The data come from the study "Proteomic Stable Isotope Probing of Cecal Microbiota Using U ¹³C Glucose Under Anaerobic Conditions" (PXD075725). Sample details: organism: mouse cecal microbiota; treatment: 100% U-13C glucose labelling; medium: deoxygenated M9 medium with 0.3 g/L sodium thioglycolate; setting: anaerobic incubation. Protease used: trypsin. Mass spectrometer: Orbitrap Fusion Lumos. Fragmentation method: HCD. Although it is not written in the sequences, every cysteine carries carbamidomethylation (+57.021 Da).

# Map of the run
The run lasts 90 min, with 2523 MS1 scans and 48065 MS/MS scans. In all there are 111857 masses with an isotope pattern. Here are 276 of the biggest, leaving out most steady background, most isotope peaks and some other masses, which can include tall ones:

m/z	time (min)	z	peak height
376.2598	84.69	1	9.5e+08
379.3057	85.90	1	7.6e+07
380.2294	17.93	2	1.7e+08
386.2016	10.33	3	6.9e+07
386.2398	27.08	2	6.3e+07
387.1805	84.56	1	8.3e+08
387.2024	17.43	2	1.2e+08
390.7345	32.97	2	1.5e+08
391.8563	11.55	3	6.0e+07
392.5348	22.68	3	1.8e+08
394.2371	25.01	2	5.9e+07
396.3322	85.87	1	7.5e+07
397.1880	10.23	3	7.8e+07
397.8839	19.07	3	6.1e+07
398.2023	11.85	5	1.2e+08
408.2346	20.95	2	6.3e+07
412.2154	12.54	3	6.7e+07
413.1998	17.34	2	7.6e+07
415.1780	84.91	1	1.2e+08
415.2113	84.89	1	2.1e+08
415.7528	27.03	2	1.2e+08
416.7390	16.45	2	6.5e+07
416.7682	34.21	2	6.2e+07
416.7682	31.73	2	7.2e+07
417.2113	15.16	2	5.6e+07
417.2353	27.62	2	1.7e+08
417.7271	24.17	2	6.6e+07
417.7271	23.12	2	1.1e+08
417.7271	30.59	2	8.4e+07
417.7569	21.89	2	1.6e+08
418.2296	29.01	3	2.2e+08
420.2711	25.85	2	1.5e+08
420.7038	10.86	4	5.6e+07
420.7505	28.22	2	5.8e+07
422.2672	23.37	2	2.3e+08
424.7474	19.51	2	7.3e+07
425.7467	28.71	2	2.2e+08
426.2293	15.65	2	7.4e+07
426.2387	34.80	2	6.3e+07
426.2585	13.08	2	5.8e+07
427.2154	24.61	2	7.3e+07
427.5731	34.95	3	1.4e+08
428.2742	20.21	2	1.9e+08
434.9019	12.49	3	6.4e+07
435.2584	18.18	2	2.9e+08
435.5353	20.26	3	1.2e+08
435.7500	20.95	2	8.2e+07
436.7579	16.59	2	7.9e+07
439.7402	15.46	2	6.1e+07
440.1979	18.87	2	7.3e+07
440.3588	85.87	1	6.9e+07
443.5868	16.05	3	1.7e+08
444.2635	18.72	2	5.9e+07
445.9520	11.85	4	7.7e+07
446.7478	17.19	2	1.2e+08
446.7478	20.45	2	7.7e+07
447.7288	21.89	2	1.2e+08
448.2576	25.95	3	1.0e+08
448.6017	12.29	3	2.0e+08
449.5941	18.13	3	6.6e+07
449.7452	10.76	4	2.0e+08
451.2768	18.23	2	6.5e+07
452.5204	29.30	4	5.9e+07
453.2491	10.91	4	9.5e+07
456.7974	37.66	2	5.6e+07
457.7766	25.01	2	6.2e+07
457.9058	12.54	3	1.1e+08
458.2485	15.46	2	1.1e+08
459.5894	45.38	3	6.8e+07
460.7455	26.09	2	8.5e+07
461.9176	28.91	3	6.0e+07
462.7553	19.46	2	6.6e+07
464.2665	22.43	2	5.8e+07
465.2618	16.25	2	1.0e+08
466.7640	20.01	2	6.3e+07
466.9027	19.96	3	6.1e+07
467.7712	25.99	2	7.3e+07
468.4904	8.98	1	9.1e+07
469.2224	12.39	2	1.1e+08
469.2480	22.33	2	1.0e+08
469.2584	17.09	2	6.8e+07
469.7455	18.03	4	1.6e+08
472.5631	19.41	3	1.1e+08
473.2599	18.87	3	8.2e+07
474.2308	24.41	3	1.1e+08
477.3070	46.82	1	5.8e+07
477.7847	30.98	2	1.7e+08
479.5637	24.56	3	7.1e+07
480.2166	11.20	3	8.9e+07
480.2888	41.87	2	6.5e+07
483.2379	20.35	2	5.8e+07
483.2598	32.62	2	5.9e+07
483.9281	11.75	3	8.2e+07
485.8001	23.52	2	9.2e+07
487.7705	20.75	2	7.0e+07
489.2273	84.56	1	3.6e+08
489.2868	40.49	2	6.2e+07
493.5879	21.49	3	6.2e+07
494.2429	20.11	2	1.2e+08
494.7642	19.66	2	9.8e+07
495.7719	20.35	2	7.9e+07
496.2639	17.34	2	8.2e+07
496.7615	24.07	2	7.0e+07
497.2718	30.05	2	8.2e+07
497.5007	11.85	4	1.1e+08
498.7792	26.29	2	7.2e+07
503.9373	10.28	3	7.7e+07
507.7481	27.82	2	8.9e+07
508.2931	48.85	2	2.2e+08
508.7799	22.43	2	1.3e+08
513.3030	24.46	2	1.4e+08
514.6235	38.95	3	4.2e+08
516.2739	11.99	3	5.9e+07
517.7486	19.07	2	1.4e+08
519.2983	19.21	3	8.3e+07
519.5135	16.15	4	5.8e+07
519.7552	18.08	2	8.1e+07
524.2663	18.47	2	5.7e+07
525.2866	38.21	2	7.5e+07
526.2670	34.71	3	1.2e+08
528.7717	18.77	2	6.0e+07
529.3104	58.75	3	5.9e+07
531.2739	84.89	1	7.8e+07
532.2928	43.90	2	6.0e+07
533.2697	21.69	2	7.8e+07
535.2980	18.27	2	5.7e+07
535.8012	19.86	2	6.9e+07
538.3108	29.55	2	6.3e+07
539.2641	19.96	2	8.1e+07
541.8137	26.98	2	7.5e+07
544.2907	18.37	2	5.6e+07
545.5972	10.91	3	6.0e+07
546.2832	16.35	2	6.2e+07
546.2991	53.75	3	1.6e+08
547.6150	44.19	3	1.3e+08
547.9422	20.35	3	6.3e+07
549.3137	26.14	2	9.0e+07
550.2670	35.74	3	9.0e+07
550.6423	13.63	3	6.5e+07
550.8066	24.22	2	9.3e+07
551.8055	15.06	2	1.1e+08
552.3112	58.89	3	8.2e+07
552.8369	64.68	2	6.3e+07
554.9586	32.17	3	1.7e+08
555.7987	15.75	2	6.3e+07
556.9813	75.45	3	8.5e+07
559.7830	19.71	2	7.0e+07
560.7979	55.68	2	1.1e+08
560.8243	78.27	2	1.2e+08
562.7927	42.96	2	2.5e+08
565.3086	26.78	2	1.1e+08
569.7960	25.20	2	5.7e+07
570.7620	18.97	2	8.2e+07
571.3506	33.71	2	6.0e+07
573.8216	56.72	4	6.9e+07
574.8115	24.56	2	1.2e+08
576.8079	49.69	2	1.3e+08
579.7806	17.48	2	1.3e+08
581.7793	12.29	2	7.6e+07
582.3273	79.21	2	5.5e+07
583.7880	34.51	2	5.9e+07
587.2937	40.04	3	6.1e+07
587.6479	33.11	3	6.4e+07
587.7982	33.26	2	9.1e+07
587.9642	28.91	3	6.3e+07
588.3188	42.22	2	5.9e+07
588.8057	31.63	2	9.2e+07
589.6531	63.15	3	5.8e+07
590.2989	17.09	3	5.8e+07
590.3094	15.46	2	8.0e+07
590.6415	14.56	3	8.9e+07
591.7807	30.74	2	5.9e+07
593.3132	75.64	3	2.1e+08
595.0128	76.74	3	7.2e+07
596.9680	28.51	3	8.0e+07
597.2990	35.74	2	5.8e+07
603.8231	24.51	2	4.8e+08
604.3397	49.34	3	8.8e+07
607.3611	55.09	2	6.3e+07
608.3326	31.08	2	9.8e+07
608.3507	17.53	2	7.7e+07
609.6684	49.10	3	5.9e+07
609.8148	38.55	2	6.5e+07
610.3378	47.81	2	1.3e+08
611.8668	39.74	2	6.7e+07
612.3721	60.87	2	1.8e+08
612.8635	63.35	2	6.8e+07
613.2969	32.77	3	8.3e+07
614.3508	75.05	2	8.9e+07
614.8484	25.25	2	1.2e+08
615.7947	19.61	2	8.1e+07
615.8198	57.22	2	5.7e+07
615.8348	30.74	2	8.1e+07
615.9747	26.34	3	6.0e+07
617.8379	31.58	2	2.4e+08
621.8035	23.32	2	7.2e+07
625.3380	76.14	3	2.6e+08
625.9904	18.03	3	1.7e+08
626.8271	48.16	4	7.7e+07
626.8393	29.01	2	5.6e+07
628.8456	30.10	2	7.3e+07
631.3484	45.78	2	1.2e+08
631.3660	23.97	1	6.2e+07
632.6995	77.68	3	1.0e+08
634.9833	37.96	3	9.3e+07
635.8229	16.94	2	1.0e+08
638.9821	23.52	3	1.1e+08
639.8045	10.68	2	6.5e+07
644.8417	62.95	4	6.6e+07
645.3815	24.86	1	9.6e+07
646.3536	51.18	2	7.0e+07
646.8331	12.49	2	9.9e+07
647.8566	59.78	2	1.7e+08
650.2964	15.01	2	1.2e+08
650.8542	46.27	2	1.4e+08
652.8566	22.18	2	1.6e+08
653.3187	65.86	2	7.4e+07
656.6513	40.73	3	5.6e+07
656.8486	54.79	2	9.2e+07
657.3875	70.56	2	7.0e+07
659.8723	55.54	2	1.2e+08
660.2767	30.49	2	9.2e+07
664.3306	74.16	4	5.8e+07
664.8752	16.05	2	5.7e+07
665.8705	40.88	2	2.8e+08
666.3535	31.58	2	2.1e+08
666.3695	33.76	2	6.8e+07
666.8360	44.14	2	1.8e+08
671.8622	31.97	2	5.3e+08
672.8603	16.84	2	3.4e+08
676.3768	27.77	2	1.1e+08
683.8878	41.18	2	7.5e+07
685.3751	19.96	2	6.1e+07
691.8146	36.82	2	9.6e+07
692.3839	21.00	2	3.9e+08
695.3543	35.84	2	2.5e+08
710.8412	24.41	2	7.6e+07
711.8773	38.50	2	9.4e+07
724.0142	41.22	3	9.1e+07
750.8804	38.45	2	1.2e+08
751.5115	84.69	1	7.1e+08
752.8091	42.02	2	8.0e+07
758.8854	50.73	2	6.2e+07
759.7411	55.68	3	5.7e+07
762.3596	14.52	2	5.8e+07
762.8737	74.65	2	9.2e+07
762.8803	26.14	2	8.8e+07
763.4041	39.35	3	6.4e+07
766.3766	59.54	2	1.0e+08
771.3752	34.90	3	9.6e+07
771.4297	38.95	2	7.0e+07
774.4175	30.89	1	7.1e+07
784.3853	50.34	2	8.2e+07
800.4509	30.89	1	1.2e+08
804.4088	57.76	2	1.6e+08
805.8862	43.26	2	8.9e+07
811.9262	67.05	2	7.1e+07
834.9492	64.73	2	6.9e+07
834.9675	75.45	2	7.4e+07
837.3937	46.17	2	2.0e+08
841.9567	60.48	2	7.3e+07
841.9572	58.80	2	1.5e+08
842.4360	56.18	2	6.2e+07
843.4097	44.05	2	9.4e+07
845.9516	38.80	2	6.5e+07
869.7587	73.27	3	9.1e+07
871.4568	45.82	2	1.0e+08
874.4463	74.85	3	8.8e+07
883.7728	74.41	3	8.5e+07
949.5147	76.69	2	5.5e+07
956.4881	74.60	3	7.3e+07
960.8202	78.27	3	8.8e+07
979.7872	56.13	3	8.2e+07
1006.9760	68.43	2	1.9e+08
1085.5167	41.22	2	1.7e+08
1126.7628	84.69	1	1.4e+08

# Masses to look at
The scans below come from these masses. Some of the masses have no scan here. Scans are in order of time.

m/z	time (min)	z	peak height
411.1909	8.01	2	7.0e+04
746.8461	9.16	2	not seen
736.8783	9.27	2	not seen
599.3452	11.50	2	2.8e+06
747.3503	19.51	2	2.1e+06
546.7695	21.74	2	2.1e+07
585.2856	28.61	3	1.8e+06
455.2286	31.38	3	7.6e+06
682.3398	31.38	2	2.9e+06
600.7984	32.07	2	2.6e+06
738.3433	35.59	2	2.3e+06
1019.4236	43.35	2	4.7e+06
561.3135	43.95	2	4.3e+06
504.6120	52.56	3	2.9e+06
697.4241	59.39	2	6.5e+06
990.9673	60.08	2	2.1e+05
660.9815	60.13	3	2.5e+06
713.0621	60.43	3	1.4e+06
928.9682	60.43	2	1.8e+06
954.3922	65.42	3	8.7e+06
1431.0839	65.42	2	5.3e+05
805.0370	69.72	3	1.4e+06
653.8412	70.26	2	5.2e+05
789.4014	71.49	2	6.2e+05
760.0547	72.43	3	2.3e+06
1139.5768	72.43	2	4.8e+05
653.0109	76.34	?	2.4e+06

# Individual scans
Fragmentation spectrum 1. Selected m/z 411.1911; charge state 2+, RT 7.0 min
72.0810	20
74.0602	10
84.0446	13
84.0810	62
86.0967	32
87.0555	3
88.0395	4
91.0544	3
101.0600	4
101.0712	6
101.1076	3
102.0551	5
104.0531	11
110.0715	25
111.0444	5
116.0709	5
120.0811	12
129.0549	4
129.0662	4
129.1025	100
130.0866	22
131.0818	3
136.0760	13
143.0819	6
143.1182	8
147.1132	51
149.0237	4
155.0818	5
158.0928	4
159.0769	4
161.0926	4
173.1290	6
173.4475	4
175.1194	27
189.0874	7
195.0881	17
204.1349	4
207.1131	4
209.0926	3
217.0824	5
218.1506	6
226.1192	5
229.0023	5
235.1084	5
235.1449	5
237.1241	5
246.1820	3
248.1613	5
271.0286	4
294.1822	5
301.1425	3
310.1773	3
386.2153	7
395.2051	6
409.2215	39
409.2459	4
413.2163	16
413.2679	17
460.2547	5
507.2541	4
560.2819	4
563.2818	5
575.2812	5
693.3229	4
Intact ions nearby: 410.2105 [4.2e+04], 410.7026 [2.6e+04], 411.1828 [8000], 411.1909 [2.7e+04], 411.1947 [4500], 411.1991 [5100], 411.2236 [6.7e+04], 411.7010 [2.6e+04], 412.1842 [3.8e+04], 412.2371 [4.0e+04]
Top hit: unknown

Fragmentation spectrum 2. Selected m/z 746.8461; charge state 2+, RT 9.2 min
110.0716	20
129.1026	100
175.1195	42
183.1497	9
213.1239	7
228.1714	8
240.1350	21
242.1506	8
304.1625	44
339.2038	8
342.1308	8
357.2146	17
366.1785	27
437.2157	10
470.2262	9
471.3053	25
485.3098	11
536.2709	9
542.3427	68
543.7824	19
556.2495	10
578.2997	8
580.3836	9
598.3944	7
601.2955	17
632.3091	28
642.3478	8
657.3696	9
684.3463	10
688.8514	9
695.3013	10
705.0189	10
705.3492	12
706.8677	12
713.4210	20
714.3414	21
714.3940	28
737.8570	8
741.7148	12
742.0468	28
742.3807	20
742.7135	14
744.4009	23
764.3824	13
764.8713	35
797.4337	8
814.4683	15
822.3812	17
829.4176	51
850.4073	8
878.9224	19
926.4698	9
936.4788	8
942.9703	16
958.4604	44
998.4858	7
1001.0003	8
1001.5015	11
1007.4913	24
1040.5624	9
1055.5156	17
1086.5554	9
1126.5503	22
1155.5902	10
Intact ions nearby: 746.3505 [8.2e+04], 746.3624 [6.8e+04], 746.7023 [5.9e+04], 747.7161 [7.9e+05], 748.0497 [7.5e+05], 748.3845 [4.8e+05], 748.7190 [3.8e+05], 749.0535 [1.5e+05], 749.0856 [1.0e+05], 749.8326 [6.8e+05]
Top hit: unassigned

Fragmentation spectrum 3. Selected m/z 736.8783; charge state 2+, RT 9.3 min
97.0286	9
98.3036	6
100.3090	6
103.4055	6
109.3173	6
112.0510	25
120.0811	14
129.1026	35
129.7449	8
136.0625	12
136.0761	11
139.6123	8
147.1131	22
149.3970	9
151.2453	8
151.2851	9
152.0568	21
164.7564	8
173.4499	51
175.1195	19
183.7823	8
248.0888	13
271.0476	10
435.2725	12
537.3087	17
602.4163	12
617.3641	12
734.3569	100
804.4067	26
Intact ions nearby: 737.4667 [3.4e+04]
Top hit: no confident match

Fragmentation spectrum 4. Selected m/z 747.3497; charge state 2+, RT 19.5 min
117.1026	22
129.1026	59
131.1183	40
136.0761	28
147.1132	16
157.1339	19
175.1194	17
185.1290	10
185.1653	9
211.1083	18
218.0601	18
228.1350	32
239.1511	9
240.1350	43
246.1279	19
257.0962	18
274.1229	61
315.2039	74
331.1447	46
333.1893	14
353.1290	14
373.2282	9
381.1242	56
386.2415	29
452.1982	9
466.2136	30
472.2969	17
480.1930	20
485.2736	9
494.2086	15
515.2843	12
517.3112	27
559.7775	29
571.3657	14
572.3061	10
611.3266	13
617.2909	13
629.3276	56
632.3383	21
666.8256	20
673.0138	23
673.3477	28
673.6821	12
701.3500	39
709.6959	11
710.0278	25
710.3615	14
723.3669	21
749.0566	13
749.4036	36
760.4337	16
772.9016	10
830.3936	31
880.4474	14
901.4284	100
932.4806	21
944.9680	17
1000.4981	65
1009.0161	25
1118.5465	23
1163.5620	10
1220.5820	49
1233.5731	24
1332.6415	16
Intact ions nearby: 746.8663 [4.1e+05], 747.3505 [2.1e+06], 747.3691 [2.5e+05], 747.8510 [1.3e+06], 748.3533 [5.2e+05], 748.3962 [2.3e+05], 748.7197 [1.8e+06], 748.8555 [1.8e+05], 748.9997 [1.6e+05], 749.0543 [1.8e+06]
Top hit: unassigned

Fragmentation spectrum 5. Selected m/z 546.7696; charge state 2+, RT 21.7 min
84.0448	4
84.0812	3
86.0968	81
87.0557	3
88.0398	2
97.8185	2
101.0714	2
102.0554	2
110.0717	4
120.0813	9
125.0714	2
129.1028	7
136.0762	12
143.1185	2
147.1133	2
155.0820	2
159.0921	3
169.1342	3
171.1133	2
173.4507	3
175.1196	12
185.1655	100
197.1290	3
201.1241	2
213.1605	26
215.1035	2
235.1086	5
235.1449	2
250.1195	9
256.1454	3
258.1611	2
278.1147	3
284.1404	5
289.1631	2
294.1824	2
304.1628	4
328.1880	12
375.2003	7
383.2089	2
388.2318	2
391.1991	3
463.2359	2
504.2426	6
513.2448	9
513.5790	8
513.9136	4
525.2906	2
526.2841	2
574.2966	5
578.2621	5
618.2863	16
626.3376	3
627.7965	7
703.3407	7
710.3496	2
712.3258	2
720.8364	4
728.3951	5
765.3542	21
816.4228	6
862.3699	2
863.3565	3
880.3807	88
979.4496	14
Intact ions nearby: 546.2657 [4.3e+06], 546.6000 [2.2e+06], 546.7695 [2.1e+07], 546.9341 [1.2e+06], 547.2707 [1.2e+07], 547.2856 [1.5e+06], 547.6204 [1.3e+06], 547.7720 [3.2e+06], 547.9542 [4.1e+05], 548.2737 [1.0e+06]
Top hit: IVDFNEAER (high)
Peak annotations: 84.0448 (E-H2O immonium) | 86.0968 (L/I immonium) | 87.0557 (N immonium) | 88.0398 (D immonium) | 102.0554 (E immonium) | 120.0813 (F immonium) | 175.1196 (y1) | 185.1655 (a2) | 213.1605 (b2) | 215.1035 (VD internal) | 304.1628 (y2) | 328.1880 (b3) | 375.2003 (y3) | 504.2426 (y4) | 618.2863 (y5) | 765.3542 (y6) | 862.3699 (y7-H2O) | 863.3565 (y7-NH3) | 880.3807 (y7) | 979.4496 (y8)

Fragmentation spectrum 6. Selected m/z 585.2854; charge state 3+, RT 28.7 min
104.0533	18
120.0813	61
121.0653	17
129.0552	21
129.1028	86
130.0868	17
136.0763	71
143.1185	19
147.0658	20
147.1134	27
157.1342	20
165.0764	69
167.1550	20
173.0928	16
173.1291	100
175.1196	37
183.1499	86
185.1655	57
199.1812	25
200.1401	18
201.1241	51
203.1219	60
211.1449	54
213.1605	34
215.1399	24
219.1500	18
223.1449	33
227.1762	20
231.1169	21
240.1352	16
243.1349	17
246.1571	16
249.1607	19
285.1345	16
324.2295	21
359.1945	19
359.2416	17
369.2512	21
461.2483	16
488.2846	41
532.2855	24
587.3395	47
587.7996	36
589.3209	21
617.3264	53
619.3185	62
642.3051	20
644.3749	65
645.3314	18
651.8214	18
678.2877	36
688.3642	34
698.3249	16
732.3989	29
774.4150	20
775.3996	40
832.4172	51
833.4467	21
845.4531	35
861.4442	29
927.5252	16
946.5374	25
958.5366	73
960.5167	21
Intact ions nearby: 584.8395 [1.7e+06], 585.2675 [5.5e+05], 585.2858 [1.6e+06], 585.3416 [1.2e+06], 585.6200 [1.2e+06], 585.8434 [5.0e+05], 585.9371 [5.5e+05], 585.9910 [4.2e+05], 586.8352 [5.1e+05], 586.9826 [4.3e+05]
Top hit: MVEKFDTAGSAEEIAR (high)
Peak annotations: 104.0533 (M immonium) | 120.0813 (F immonium) | 175.1196 (y1) | 203.1219 (a2) | 231.1169 (b2) | 246.1571 (y2) | 359.2416 (y3) | 488.2846 (y4) | 617.3264 (y5) | 688.3642 (y6) | 775.3996 (y7) | 832.4172 (y8)

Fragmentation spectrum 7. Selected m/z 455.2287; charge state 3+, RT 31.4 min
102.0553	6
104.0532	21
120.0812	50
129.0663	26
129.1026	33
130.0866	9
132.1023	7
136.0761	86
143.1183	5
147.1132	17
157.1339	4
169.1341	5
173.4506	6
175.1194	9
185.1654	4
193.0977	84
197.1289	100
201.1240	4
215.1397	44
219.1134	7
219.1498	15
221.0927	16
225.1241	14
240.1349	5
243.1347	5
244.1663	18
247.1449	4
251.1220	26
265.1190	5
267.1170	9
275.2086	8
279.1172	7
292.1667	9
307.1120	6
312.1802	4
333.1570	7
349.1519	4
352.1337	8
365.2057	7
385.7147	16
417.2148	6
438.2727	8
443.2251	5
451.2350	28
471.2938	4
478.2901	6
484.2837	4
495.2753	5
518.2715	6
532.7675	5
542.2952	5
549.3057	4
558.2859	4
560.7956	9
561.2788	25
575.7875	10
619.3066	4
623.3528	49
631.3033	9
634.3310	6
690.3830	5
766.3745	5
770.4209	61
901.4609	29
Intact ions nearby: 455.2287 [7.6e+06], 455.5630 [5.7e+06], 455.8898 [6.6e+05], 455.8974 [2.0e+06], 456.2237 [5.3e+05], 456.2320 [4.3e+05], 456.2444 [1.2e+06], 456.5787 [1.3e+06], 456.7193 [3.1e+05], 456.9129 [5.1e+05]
Top hit: EIGYMFGQYKK (high)
Peak annotations: 102.0553 (a1) | 104.0532 (M immonium) | 120.0812 (F immonium) | 129.1026 (y1-H2O) | 130.0866 (y1-NH3) | 136.0761 (Y immonium) | 147.1132 (y1) | 193.0977 (GY-CO internal) | 215.1397 (a2) | 221.0927 (GY internal) | 225.1241 (b2-H2O) | 243.1347 (b2) | 251.1220 (MF-CO internal) | 275.2086 (y2) | 279.1172 (MF internal) | 292.1667 (YK internal) | 312.1802 (y5^2) | 333.1570 (FGQ internal) | 349.1519 (GQY internal) | 352.1337 (GYM internal) | 385.7147 (y6^2) | 438.2727 (y3) | 451.2350 (y7^2) | 532.7675 (y8^2) | 549.3057 (y4-NH3) | 561.2788 (y9^2) | 623.3528 (y5) | 770.4209 (y6) | 901.4609 (y7)

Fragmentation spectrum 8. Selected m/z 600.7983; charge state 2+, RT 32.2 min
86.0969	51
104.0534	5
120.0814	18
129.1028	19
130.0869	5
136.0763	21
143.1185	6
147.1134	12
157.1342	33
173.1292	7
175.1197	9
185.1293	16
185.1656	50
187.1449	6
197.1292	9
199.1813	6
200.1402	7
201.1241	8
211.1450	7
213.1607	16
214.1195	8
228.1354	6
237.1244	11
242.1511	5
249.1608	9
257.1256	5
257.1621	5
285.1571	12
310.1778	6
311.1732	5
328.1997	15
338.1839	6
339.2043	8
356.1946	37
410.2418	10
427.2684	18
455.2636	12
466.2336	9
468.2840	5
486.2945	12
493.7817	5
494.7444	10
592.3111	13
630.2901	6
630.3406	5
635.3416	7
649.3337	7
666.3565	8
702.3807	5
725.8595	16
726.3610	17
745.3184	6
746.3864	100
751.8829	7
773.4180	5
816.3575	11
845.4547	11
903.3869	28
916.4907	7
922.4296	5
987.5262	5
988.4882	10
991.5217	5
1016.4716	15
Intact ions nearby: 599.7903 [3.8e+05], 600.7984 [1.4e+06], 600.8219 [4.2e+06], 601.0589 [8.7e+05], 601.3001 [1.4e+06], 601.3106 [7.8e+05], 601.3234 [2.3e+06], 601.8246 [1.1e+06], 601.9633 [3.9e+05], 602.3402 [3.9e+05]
Top hit: AIISADYEYR (high)
Peak annotations: 86.0969 (L/I immonium) | 136.0763 (Y immonium) | 157.1342 (a2) | 175.1197 (y1) | 185.1293 (b2) | 338.1839 (y2) | 630.2901 (y4) | 745.3184 (y5) | 816.3575 (y6) | 903.3869 (y7) | 1016.4716 (y8)
Apparently also in the isolation window: GGVAAVPGPFGSGK [z=2] - 147.1134 (y1) | 214.1195 (b3) | 285.1571 (b4) | 356.1946 (b5) | 455.2636 (b6) | 592.3111 (y6) | 649.3337 (y7) | 746.3864 (y8) | 845.4547 (y9) | 916.4907 (y10) | 987.5262 (y11)

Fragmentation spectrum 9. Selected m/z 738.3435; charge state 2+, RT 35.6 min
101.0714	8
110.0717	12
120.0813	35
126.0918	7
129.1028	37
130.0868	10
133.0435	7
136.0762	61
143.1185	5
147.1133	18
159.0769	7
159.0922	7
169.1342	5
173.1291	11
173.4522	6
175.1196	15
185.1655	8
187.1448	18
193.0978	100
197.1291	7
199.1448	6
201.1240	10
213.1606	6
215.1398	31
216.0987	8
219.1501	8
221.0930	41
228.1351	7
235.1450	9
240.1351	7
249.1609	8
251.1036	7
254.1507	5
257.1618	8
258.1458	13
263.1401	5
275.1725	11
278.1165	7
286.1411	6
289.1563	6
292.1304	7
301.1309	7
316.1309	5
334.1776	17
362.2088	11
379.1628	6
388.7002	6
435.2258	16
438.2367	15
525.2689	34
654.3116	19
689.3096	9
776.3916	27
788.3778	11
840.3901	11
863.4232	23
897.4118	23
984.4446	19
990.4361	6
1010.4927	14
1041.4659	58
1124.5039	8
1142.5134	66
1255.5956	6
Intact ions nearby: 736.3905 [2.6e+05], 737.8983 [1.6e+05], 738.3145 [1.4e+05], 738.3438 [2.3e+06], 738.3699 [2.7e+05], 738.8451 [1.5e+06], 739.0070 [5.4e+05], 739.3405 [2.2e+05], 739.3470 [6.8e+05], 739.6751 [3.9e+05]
Top hit: GYITGSGWESYQK (high)
Peak annotations: 101.0714 (Q immonium) | 129.1028 (y1-H2O) | 130.0868 (y1-NH3) | 136.0762 (Y immonium) | 147.1133 (y1) | 159.0769 (TG internal) | 159.0922 (W immonium) | 187.1448 (IT-CO internal) | 193.0978 (a2) | 197.1291 (IT-H2O internal) | 215.1398 (IT internal) | 221.0930 (b2) | 251.1036 (SY internal) | 257.1618 (y2-H2O) | 258.1458 (y2-NH3) | 275.1725 (y2) | 292.1304 (YQ internal) | 316.1309 (WE internal) | 334.1776 (b3) | 379.1628 (SYQ internal) | 435.2258 (b4) | 438.2367 (y3) | 525.2689 (y4) | 654.3116 (y5) | 840.3901 (y6) | 897.4118 (y7) | 984.4446 (y8) | 1041.4659 (y9) | 1124.5039 (y10-H2O) | 1142.5134 (y10) | 1255.5956 (y11)

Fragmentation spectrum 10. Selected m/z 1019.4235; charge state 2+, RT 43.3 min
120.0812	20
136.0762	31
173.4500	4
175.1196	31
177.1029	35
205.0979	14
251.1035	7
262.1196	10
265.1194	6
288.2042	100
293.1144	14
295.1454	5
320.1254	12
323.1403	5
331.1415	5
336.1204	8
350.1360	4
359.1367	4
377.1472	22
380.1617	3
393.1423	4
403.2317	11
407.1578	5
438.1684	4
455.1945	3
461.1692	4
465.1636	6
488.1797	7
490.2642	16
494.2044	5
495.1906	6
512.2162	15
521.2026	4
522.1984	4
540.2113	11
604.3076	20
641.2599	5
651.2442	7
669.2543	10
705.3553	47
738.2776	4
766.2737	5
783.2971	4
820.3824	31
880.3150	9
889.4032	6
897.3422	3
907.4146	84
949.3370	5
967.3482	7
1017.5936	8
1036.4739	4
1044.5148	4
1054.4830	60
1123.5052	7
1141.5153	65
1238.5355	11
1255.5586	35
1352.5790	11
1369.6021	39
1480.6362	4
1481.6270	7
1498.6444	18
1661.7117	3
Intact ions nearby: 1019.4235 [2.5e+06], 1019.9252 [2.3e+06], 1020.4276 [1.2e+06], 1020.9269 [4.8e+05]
Top hit: GFGDYENNSFSDTNSDIR (high)
Peak annotations: 120.0812 (F immonium) | 136.0762 (Y immonium) | 175.1196 (y1) | 177.1029 (a2) | 205.0979 (b2) | 262.1196 (b3) | 265.1194 (YE-CO internal) | 288.2042 (y2) | 293.1144 (YE internal) | 320.1254 (FGD internal) | 336.1204 (GDY internal) | 350.1360 (FSD internal) | 359.1367 (b4-H2O) | 377.1472 (b4) | 403.2317 (y3) | 407.1578 (YEN internal) | 465.1636 (GDYE internal) | 490.2642 (y4) | 512.2162 (a5) | 521.2026 (YENN internal) | 522.1984 (b5-H2O) | 540.2113 (b5) | 604.3076 (y5) | 641.2599 (a6) | 651.2442 (b6-H2O) | 669.2543 (b6) | 705.3553 (y6) | 766.2737 (b7-NH3) | 783.2971 (b7) | 820.3824 (y7) | 880.3150 (b8-NH3) | 889.4032 (y8-H2O) | 897.3422 (b8) | 907.4146 (y8) | 967.3482 (b9-NH3) | 1036.4739 (y9-H2O) | 1054.4830 (y9) | 1123.5052 (y10-H2O) | 1141.5153 (y10) | 1238.5355 (y11-NH3) | 1255.5586 (y11) | 1352.5790 (y12-NH3) | 1369.6021 (y12) | 1480.6362 (y13-H2O) | 1481.6270 (y13-NH3) | 1498.6444 (y13) | 1661.7117 (y14)

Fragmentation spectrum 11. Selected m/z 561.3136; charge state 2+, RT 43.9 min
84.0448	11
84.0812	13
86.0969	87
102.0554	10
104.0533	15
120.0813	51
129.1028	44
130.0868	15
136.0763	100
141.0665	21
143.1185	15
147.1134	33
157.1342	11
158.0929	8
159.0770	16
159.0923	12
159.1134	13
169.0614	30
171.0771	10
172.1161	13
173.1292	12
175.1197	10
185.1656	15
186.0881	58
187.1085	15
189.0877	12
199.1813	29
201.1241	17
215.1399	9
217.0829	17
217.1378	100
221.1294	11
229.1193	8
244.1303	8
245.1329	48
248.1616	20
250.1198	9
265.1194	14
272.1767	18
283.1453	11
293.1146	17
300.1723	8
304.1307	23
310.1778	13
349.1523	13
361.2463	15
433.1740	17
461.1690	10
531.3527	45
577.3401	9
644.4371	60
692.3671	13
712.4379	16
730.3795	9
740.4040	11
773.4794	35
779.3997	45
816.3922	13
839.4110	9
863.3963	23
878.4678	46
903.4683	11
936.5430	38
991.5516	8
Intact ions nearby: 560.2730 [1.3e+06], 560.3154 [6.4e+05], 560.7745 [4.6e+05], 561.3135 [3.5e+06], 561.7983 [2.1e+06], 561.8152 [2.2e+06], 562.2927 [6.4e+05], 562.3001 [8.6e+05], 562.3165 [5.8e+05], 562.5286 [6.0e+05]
Top hit: ANYELGLLTK (high)
Peak annotations: 84.0448 (E-H2O immonium) | 84.0812 (K-NH3 immonium) | 86.0969 (L/I immonium) | 102.0554 (E immonium) | 129.1028 (y1-H2O) | 130.0868 (y1-NH3) | 136.0763 (Y immonium) | 147.1134 (y1) | 158.0929 (a2) | 169.0614 (b2-NH3) | 186.0881 (b2) | 248.1616 (y2) | 349.1523 (b3) | 361.2463 (y3) | 461.1690 (b4-NH3) | 531.3527 (y5) | 644.4371 (y6) | 773.4794 (y7) | 936.5430 (y8)

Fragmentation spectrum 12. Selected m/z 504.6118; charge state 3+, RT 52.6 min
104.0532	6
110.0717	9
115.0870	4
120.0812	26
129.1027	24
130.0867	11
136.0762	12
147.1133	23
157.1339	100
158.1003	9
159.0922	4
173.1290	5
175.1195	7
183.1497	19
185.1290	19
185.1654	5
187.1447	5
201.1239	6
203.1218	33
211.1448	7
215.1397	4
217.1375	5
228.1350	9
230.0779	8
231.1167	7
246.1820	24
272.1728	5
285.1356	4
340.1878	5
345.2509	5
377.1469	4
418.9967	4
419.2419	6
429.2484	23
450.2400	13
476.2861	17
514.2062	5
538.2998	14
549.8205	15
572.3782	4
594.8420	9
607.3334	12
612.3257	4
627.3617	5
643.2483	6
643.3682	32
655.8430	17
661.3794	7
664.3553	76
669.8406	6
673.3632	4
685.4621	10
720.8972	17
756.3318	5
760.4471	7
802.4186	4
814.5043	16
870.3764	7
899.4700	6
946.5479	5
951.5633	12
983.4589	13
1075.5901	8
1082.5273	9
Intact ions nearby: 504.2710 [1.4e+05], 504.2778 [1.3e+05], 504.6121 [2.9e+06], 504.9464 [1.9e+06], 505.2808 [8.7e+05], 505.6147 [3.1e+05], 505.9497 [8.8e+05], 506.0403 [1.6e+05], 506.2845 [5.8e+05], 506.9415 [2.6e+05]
Top hit: ALNDFHELNLVVK (high)
Peak annotations: 110.0717 (H immonium) | 120.0812 (F immonium) | 129.1027 (y1-H2O) | 130.0867 (y1-NH3) | 147.1133 (y1) | 157.1339 (a2) | 173.1290 (y3^2) | 185.1290 (b2) | 228.1350 (LN internal) | 230.0779 (ND internal) | 246.1820 (y2) | 285.1356 (FH internal) | 345.2509 (y3) | 377.1469 (NDF internal) | 476.2861 (y8^2) | 514.2062 (NDFH internal) | 549.8205 (y9^2) | 572.3782 (y5) | 607.3334 (y10^2) | 655.8430 (y11-NH3^2) | 664.3553 (y11^2) | 685.4621 (y6) | 720.8972 (y12^2) | 814.5043 (y7) | 951.5633 (y8)

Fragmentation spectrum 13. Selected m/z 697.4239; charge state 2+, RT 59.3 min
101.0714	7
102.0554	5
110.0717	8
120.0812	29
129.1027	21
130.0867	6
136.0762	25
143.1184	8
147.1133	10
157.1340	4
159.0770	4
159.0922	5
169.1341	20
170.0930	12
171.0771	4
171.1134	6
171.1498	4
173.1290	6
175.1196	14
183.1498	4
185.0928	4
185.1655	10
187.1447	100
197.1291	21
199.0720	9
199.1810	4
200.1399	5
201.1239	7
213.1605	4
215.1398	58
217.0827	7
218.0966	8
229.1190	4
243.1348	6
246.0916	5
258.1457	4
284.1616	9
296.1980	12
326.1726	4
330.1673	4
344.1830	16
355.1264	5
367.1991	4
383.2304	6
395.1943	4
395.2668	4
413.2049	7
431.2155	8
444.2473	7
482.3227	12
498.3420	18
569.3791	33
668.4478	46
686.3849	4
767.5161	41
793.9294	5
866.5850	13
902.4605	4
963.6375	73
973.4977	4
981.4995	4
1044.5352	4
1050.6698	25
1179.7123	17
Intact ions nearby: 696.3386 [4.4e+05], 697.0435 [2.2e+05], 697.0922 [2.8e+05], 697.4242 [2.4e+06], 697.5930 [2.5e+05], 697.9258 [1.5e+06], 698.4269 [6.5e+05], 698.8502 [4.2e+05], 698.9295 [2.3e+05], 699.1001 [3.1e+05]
Top hit: TLESPVVVAPILR (high)
Peak annotations: 102.0554 (E immonium) | 143.1184 (VA-CO internal) | 171.1134 (VA internal) | 175.1196 (y1) | 185.0928 (SP internal) | 187.1447 (a2) | 197.1291 (b2-H2O) | 199.0720 (ES-H2O internal) | 215.1398 (b2) | 217.0827 (ES internal) | 243.1348 (LE internal) | 284.1616 (SPV internal) | 296.1980 (PVV internal) | 326.1726 (b3-H2O) | 330.1673 (LES internal) | 344.1830 (b3) | 383.2304 (SPVV internal) | 395.2668 (PVVV internal) | 413.2049 (b4-H2O) | 431.2155 (b4) | 482.3227 (y9^2) | 498.3420 (y4) | 569.3791 (y5) | 668.4478 (y6) | 767.5161 (y7) | 866.5850 (y8) | 963.6375 (y9) | 1050.6698 (y10) | 1179.7123 (y11)

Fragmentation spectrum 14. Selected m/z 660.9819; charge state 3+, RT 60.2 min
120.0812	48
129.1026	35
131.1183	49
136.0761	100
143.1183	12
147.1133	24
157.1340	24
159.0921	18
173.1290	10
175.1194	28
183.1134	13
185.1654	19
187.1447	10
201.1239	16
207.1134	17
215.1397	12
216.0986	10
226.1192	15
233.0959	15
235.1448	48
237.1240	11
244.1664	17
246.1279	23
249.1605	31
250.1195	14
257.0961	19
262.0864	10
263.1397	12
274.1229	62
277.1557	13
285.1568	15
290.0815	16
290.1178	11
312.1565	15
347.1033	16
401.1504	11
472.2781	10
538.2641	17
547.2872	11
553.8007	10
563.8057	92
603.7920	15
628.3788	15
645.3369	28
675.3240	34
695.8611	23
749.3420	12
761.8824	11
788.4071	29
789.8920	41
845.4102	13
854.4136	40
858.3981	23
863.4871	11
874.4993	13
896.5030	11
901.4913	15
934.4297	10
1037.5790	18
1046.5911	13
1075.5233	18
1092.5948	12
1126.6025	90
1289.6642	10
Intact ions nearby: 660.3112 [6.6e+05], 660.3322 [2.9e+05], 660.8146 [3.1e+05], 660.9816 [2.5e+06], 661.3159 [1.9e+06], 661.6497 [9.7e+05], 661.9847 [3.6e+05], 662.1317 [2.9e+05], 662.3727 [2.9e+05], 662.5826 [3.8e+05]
Top hit: LCEGMTYPQILHFTDR (high)
Peak annotations: 120.0812 (F immonium) | 136.0761 (Y immonium) | 175.1194 (y1) | 226.1192 (PQ internal) | 233.0959 (MT internal) | 246.1279 (a2) | 262.0864 (CE-CO internal) | 274.1229 (b2) | 290.0815 (CE internal) | 290.1178 (GMT internal) | 347.1033 (CEG internal) | 538.2641 (y4) | 563.8057 (y9^2) | 645.3369 (y10^2) | 675.3240 (y5) | 695.8611 (y11^2) | 788.4071 (y6) | 789.8920 (y13^2) | 845.4102 (y14-H2O^2) | 854.4136 (y14^2) | 901.4913 (y7) | 934.4297 (y15^2) | 1126.6025 (y9) | 1289.6642 (y10)

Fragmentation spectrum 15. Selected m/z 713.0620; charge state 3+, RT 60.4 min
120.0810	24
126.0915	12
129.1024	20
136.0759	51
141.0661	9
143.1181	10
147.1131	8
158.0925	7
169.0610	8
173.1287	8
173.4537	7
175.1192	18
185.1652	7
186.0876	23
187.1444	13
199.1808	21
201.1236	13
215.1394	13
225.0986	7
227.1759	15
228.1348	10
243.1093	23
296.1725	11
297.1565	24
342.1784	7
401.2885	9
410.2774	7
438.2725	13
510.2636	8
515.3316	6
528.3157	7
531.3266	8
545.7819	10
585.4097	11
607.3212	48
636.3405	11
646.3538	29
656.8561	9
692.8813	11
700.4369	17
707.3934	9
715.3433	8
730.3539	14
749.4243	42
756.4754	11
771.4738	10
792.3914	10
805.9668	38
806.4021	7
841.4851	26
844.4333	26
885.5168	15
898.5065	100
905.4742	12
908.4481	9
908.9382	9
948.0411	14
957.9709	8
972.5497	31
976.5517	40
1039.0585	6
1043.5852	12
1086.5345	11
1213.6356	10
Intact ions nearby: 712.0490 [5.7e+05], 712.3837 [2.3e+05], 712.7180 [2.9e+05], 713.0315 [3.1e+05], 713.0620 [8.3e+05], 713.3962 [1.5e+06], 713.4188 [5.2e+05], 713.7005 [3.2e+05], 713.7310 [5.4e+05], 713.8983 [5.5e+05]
Top hit: ANGVNAIIIREDDQLIQVR (high)
Peak annotations: 158.0925 (a2) | 169.0610 (b2-NH3) | 175.1192 (y1) | 186.0876 (b2) | 225.0986 (b3-H2O) | 243.1093 (b3) | 342.1784 (b4) | 515.3316 (y4) | 636.3405 (y10^2) | 692.8813 (y11^2) | 707.3934 (prec-NH3^3) | 749.4243 (y12^2) | 756.4754 (y6) | 805.9668 (y13^2) | 841.4851 (y14^2) | 898.5065 (y15^2) | 948.0411 (y16^2) | 976.5517 (y17^2)

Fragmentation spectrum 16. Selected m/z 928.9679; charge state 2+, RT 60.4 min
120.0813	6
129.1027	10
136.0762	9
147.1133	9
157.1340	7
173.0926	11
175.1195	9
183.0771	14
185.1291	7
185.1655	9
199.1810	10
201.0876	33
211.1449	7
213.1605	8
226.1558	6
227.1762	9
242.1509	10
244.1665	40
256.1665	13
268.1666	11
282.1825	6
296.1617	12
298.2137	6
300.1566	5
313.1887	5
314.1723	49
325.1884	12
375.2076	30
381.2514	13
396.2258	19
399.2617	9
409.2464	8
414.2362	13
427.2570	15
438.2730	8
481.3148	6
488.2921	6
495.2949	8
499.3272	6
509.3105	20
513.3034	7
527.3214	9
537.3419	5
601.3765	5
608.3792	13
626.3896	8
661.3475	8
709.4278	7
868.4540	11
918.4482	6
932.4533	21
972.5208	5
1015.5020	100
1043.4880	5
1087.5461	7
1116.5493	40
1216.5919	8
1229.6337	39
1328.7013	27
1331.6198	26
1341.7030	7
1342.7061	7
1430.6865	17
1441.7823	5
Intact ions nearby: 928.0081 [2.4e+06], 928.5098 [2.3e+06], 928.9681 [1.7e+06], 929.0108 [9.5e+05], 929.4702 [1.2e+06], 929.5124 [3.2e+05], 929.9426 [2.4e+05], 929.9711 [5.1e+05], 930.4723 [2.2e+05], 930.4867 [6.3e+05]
Top hit: EALLVDEDQNELIMPK (high)
Peak annotations: 129.1027 (y1-H2O) | 147.1133 (y1) | 173.0926 (a2) | 183.0771 (b2-H2O) | 201.0876 (b2) | 226.1558 (y2-H2O) | 244.1665 (y2) | 296.1617 (b3-H2O) | 298.2137 (ALL internal) | 314.1723 (b3) | 375.2076 (y3) | 399.2617 (a4) | 409.2464 (b4-H2O) | 427.2570 (b4) | 488.2921 (y4) | 601.3765 (y5) | 972.5208 (y8) | 1087.5461 (y9) | 1216.5919 (y10) | 1331.6198 (y11) | 1430.6865 (y12)
Apparently also in the isolation window: ALGATIVLTPGAEGMGGAIR [z=2] - 175.1195 (y1) | 185.1291 (b2) | 242.1509 (b3) | 313.1887 (b4) | 414.2362 (b5) | 527.3214 (b6) | 626.3896 (b7) | 661.3475 (y7) | 918.4482 (y10) | 1015.5020 (y11) | 1116.5493 (y12) | 1229.6337 (y13) | 1328.7013 (y14) | 1441.7823 (y15)

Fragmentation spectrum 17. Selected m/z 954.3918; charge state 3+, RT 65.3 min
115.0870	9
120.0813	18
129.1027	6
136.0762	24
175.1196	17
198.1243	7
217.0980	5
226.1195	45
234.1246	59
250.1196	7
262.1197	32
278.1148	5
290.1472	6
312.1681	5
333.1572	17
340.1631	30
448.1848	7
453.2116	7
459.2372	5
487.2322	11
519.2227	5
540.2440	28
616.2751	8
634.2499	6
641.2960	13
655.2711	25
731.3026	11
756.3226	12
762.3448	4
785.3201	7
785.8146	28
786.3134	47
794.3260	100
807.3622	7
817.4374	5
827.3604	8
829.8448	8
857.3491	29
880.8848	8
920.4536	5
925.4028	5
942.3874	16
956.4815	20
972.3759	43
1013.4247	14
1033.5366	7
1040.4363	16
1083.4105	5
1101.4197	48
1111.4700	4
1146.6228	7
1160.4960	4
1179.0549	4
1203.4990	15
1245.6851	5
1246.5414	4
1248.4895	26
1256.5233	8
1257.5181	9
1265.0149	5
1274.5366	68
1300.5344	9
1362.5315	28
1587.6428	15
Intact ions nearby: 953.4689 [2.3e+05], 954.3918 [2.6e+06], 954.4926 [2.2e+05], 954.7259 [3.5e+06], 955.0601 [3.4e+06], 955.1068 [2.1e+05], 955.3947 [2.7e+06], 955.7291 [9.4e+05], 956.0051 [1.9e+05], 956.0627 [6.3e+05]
Top hit: NFADADKYDYAPQNFEDAMDSYDR (high)
Peak annotations: 120.0813 (F immonium) | 136.0762 (Y immonium) | 175.1196 (y1) | 198.1243 (PQ-CO internal) | 226.1195 (PQ internal) | 234.1246 (a2) | 262.1197 (b2) | 290.1472 (y2) | 333.1572 (b3) | 340.1631 (PQN internal) | 448.1848 (b4) | 453.2116 (y3) | 487.2322 (PQNF internal) | 519.2227 (b5) | 540.2440 (y4) | 616.2751 (PQNFE internal) | 634.2499 (b6) | 655.2711 (y5) | 731.3026 (PQNFED internal) | 762.3448 (b7) | 785.3201 (y13-H2O^2) | 785.8146 (y13-NH3^2) | 786.3134 (y6) | 794.3260 (y13^2) | 829.8448 (y14^2) | 857.3491 (y7) | 880.8848 (b15^2) | 925.4028 (b8) | 972.3759 (y8) | 1040.4363 (b9) | 1083.4105 (y9-H2O) | 1101.4197 (y9) | 1203.4990 (b10) | 1246.5414 (a11) | 1248.4895 (y10) | 1256.5233 (b11-H2O) | 1257.5181 (b11-NH3) | 1265.0149 (y21^2) | 1274.5366 (b11) | 1300.5344 (y22^2) | 1362.5315 (y11) | 1587.6428 (y13)

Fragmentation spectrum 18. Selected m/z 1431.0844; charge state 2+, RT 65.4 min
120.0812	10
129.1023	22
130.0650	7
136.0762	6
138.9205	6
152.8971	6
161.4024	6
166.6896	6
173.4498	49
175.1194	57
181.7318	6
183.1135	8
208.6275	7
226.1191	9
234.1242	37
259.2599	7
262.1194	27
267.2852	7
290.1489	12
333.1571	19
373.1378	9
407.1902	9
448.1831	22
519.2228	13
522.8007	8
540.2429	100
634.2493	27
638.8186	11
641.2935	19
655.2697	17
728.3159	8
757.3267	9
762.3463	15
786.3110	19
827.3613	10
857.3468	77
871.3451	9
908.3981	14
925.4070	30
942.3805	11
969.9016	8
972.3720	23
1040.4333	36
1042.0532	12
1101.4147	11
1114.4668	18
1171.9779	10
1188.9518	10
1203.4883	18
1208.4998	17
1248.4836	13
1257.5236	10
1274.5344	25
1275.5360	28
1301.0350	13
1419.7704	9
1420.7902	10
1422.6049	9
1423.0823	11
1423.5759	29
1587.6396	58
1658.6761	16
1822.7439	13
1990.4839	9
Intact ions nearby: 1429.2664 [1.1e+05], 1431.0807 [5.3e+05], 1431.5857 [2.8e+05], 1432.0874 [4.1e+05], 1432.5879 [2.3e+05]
Same neutral mass as scan 17, in a different charge state and at about the same time. Recurring here: scan 17's y4, y5, y6, y7, y8, y9, y10 and y13.
Top hit: NFADADKYDYAPQNFEDAMDSYDR (high)
Peak annotations: 120.0812 (F immonium) | 136.0762 (Y immonium) | 175.1194 (y1) | 226.1191 (PQ internal) | 234.1242 (a2) | 262.1194 (b2) | 290.1489 (y2) | 333.1571 (b3) | 373.1378 (ADAD internal) | 407.1902 (DKY internal) | 448.1831 (b4) | 519.2228 (b5) | 540.2429 (y4) | 634.2493 (b6) | 655.2697 (y5) | 762.3463 (b7) | 786.3110 (y6) | 857.3468 (y7) | 925.4070 (b8) | 972.3720 (y8) | 1040.4333 (b9) | 1101.4147 (y9) | 1114.4668 (y18^2) | 1171.9779 (y19^2) | 1203.4883 (b10) | 1248.4836 (y10) | 1274.5344 (b11) | 1275.5360 (b11 M+1) | 1587.6396 (y13) | 1658.6761 (y14)

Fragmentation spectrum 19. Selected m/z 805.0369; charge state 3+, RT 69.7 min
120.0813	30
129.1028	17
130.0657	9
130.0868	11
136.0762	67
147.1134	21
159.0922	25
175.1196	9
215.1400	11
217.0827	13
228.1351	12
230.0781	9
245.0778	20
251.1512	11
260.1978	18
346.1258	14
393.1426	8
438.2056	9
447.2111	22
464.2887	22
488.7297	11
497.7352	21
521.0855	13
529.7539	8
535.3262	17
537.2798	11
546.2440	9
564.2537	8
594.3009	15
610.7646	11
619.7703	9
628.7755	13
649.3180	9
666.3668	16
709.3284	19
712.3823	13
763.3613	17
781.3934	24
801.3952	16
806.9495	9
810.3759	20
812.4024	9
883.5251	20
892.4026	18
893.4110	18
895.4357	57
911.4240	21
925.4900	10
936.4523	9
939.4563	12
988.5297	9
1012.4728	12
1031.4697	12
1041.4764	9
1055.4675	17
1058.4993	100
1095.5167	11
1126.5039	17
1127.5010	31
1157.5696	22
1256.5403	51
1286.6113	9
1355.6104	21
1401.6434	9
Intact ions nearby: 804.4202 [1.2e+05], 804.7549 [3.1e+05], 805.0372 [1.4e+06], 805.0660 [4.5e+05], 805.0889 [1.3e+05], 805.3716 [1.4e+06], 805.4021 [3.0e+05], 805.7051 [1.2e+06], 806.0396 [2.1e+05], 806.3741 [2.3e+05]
Top hit: HLSQQDTTTDEVYNDMAGFLK (high)
Peak annotations: 120.0813 (F immonium) | 129.1028 (y1-H2O) | 130.0868 (y1-NH3) | 136.0762 (Y immonium) | 147.1134 (y1) | 217.0827 (DT internal) | 230.0781 (ND internal) | 245.0778 (DE internal) | 251.1512 (b2) | 260.1978 (y2) | 346.1258 (TDE internal) | 393.1426 (YND internal) | 447.2111 (b8-H2O^2) | 464.2887 (y4) | 497.7352 (b9-H2O^2) | 529.7539 (y9^2) | 535.3262 (y5) | 564.2537 (b10^2) | 594.3009 (b5) | 619.7703 (b11-H2O^2) | 628.7755 (b11^2) | 666.3668 (y6) | 709.3284 (b6) | 781.3934 (y7) | 810.3759 (b7) | 893.4110 (b8-H2O) | 895.4357 (y8) | 911.4240 (b8) | 1012.4728 (b9) | 1041.4764 (y9-NH3) | 1058.4993 (y9) | 1127.5010 (b10) | 1157.5696 (y10) | 1256.5403 (b11) | 1286.6113 (y11) | 1355.6104 (b12) | 1401.6434 (y12)
Apparently also in the isolation window: VQSPIEDFDWAAYENGETAGSK [z=3] - 228.1351 (b2) | 649.3180 (y7) | 763.3613 (y8) | 892.4026 (y9) | 1031.4697 (b9) | 1055.4675 (y10) | 1126.5039 (y11)

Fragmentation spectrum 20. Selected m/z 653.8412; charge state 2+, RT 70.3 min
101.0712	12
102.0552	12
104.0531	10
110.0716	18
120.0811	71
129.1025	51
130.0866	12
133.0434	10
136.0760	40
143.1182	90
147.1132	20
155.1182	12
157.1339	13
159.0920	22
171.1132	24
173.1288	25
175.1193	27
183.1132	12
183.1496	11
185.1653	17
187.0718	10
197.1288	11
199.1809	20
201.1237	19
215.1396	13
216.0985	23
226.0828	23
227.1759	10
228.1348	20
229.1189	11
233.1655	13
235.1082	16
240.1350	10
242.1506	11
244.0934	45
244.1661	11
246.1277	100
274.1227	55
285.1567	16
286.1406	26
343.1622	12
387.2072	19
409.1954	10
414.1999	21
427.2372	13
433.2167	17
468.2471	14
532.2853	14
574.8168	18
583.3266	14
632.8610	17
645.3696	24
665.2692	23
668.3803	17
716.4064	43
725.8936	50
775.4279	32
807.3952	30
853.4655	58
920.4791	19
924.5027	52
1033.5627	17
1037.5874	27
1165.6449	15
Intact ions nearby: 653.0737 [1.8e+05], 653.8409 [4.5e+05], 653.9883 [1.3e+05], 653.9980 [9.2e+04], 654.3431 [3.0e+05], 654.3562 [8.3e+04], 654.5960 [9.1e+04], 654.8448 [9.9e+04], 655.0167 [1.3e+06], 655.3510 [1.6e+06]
Top hit: CIIIGPMIMMK (high)
Peak annotations: 104.0531 (M immonium) | 129.1025 (y1-H2O) | 130.0866 (y1-NH3) | 133.0434 (a1) | 147.1132 (y1) | 246.1277 (a2) | 274.1227 (b2) | 387.2072 (b3) | 409.1954 (y3) | 807.3952 (y7) | 920.4791 (y8) | 1033.5627 (y9)

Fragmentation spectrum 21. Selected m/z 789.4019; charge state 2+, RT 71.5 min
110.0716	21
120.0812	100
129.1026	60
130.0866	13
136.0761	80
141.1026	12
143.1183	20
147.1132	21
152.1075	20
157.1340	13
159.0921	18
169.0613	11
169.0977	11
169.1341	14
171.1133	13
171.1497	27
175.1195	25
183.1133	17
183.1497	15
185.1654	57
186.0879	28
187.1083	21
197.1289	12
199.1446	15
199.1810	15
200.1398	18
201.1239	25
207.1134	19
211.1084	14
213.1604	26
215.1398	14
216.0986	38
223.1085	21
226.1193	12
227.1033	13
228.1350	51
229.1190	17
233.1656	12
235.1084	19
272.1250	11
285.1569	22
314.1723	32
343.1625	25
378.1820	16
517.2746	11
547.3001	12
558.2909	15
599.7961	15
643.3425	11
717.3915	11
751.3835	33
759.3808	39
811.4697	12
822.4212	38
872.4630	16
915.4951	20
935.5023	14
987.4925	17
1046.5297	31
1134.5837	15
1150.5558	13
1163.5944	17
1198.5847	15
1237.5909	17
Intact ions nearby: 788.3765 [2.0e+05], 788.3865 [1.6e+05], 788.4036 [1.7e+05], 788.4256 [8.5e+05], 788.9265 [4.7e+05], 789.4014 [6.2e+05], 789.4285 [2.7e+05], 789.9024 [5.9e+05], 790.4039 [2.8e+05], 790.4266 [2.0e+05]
Top hit: LNLSYDLPDSWVR (high)
Peak annotations: 136.0761 (Y immonium) | 159.0921 (W immonium) | 175.1195 (y1) | 200.1398 (a2) | 211.1084 (b2-NH3) | 228.1350 (b2) | 547.3001 (y4) | 759.3808 (y6) | 872.4630 (y7) | 987.4925 (y8) | 1150.5558 (y9) | 1237.5909 (y10)

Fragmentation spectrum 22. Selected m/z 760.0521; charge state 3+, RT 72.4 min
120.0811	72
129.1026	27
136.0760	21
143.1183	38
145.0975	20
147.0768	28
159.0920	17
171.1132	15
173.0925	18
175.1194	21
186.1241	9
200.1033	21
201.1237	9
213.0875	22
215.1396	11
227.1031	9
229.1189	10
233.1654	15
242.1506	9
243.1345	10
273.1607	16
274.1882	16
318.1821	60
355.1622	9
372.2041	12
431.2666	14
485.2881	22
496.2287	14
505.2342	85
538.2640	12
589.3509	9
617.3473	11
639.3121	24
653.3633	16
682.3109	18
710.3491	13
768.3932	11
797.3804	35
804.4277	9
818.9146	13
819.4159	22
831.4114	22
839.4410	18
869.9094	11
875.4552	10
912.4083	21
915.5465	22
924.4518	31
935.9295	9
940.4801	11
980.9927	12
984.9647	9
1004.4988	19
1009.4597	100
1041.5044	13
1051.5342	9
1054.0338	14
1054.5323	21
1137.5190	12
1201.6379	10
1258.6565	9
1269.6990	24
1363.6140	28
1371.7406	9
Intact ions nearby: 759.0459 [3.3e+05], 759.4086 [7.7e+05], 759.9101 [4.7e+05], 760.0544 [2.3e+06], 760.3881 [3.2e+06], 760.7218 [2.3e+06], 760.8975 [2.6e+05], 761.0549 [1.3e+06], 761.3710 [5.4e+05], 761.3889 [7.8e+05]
Top hit: GLFLWGKLPEGAPDSATFTDR (high)
Peak annotations: 120.0811 (F immonium) | 143.1183 (a2) | 145.0975 (AT-CO internal) | 159.0920 (W immonium) | 171.1132 (b2) | 173.0925 (AT internal) | 175.1194 (y1) | 186.1241 (GK internal) | 213.0875 (PD internal) | 227.1031 (PE internal) | 318.1821 (b3) | 355.1622 (PEGA internal) | 372.2041 (WGK internal) | 431.2666 (b4) | 485.2881 (LWGK internal) | 496.2287 (y9-H2O^2) | 505.2342 (y9^2) | 538.2640 (y4) | 589.3509 (a5) | 617.3473 (b5) | 639.3121 (y5) | 682.3109 (y13^2) | 710.3491 (y6) | 797.3804 (y7) | 831.4114 (y16^2) | 912.4083 (y8) | 915.5465 (b8) | 924.4518 (y17^2) | 980.9927 (y18^2) | 1009.4597 (y9) | 1054.5323 (y19^2) | 1137.5190 (y11) | 1269.6990 (b12) | 1363.6140 (y13)

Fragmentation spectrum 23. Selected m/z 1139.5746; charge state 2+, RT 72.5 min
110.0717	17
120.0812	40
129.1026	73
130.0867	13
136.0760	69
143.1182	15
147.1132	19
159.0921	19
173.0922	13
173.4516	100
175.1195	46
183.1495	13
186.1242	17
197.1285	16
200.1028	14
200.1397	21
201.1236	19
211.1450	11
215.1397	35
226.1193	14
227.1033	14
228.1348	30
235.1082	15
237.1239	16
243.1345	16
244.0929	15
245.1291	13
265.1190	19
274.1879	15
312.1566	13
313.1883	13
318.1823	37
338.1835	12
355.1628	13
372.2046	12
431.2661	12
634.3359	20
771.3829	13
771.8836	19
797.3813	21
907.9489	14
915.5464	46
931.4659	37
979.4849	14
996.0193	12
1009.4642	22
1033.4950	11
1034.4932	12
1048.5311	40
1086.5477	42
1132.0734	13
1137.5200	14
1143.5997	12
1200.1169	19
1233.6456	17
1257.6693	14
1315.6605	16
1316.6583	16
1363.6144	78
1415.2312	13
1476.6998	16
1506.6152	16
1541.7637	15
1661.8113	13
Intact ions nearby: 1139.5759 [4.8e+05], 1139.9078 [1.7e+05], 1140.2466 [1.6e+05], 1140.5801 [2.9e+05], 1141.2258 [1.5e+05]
Same neutral mass as scan 22, at another charge and at about the same time. Shared peaks include that scan's b3, b4, b8, y1, y7, y9, y11 and y13.
Top hit: GLFLWGKLPEGAPDSATFTDR (fairly high)
Peak annotations: 120.0812 (F immonium) | 143.1182 (a2) | 159.0921 (W immonium) | 175.1195 (y1) | 226.1193 (GAP internal) | 318.1823 (b3) | 355.1628 (PEGA internal) | 372.2046 (WGK internal) | 431.2661 (b4) | 797.3813 (y7) | 915.5464 (b8) | 1009.4642 (y9) | 1137.5200 (y11) | 1363.6144 (y13) | 1476.6998 (y14) | 1661.8113 (y16)

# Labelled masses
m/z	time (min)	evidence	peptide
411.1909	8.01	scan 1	unknown
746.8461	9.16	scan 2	unknown
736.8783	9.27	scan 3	unknown
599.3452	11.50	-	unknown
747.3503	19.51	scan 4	unknown
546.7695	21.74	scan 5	IVDFNEAER
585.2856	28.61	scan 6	MVEKFDTAGSAEEIAR
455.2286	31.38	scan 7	EIGYMFGQYKK
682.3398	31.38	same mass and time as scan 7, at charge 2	EIGYMFGQYKK
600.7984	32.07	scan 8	AIISADYEYR
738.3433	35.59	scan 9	GYITGSGWESYQK
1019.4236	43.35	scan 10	GFGDYENNSFSDTNSDIR
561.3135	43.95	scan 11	ANYELGLLTK
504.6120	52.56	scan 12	ALNDFHELNLVVK
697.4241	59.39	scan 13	TLESPVVVAPILR
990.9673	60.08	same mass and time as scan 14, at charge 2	LCEGMTYPQILHFTDR
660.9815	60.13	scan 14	LCEGMTYPQILHFTDR
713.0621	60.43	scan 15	ANGVNAIIIREDDQLIQVR
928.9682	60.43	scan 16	EALLVDEDQNELIMPK
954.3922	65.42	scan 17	NFADADKYDYAPQNFEDAMDSYDR
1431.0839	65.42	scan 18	NFADADKYDYAPQNFEDAMDSYDR
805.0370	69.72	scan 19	HLSQQDTTTDEVYNDMAGFLK
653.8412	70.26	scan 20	CIIIGPMIMMK
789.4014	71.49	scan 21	LNLSYDLPDSWVR
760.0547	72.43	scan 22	GLFLWGKLPEGAPDSATFTDR
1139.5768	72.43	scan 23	GLFLWGKLPEGAPDSATFTDR
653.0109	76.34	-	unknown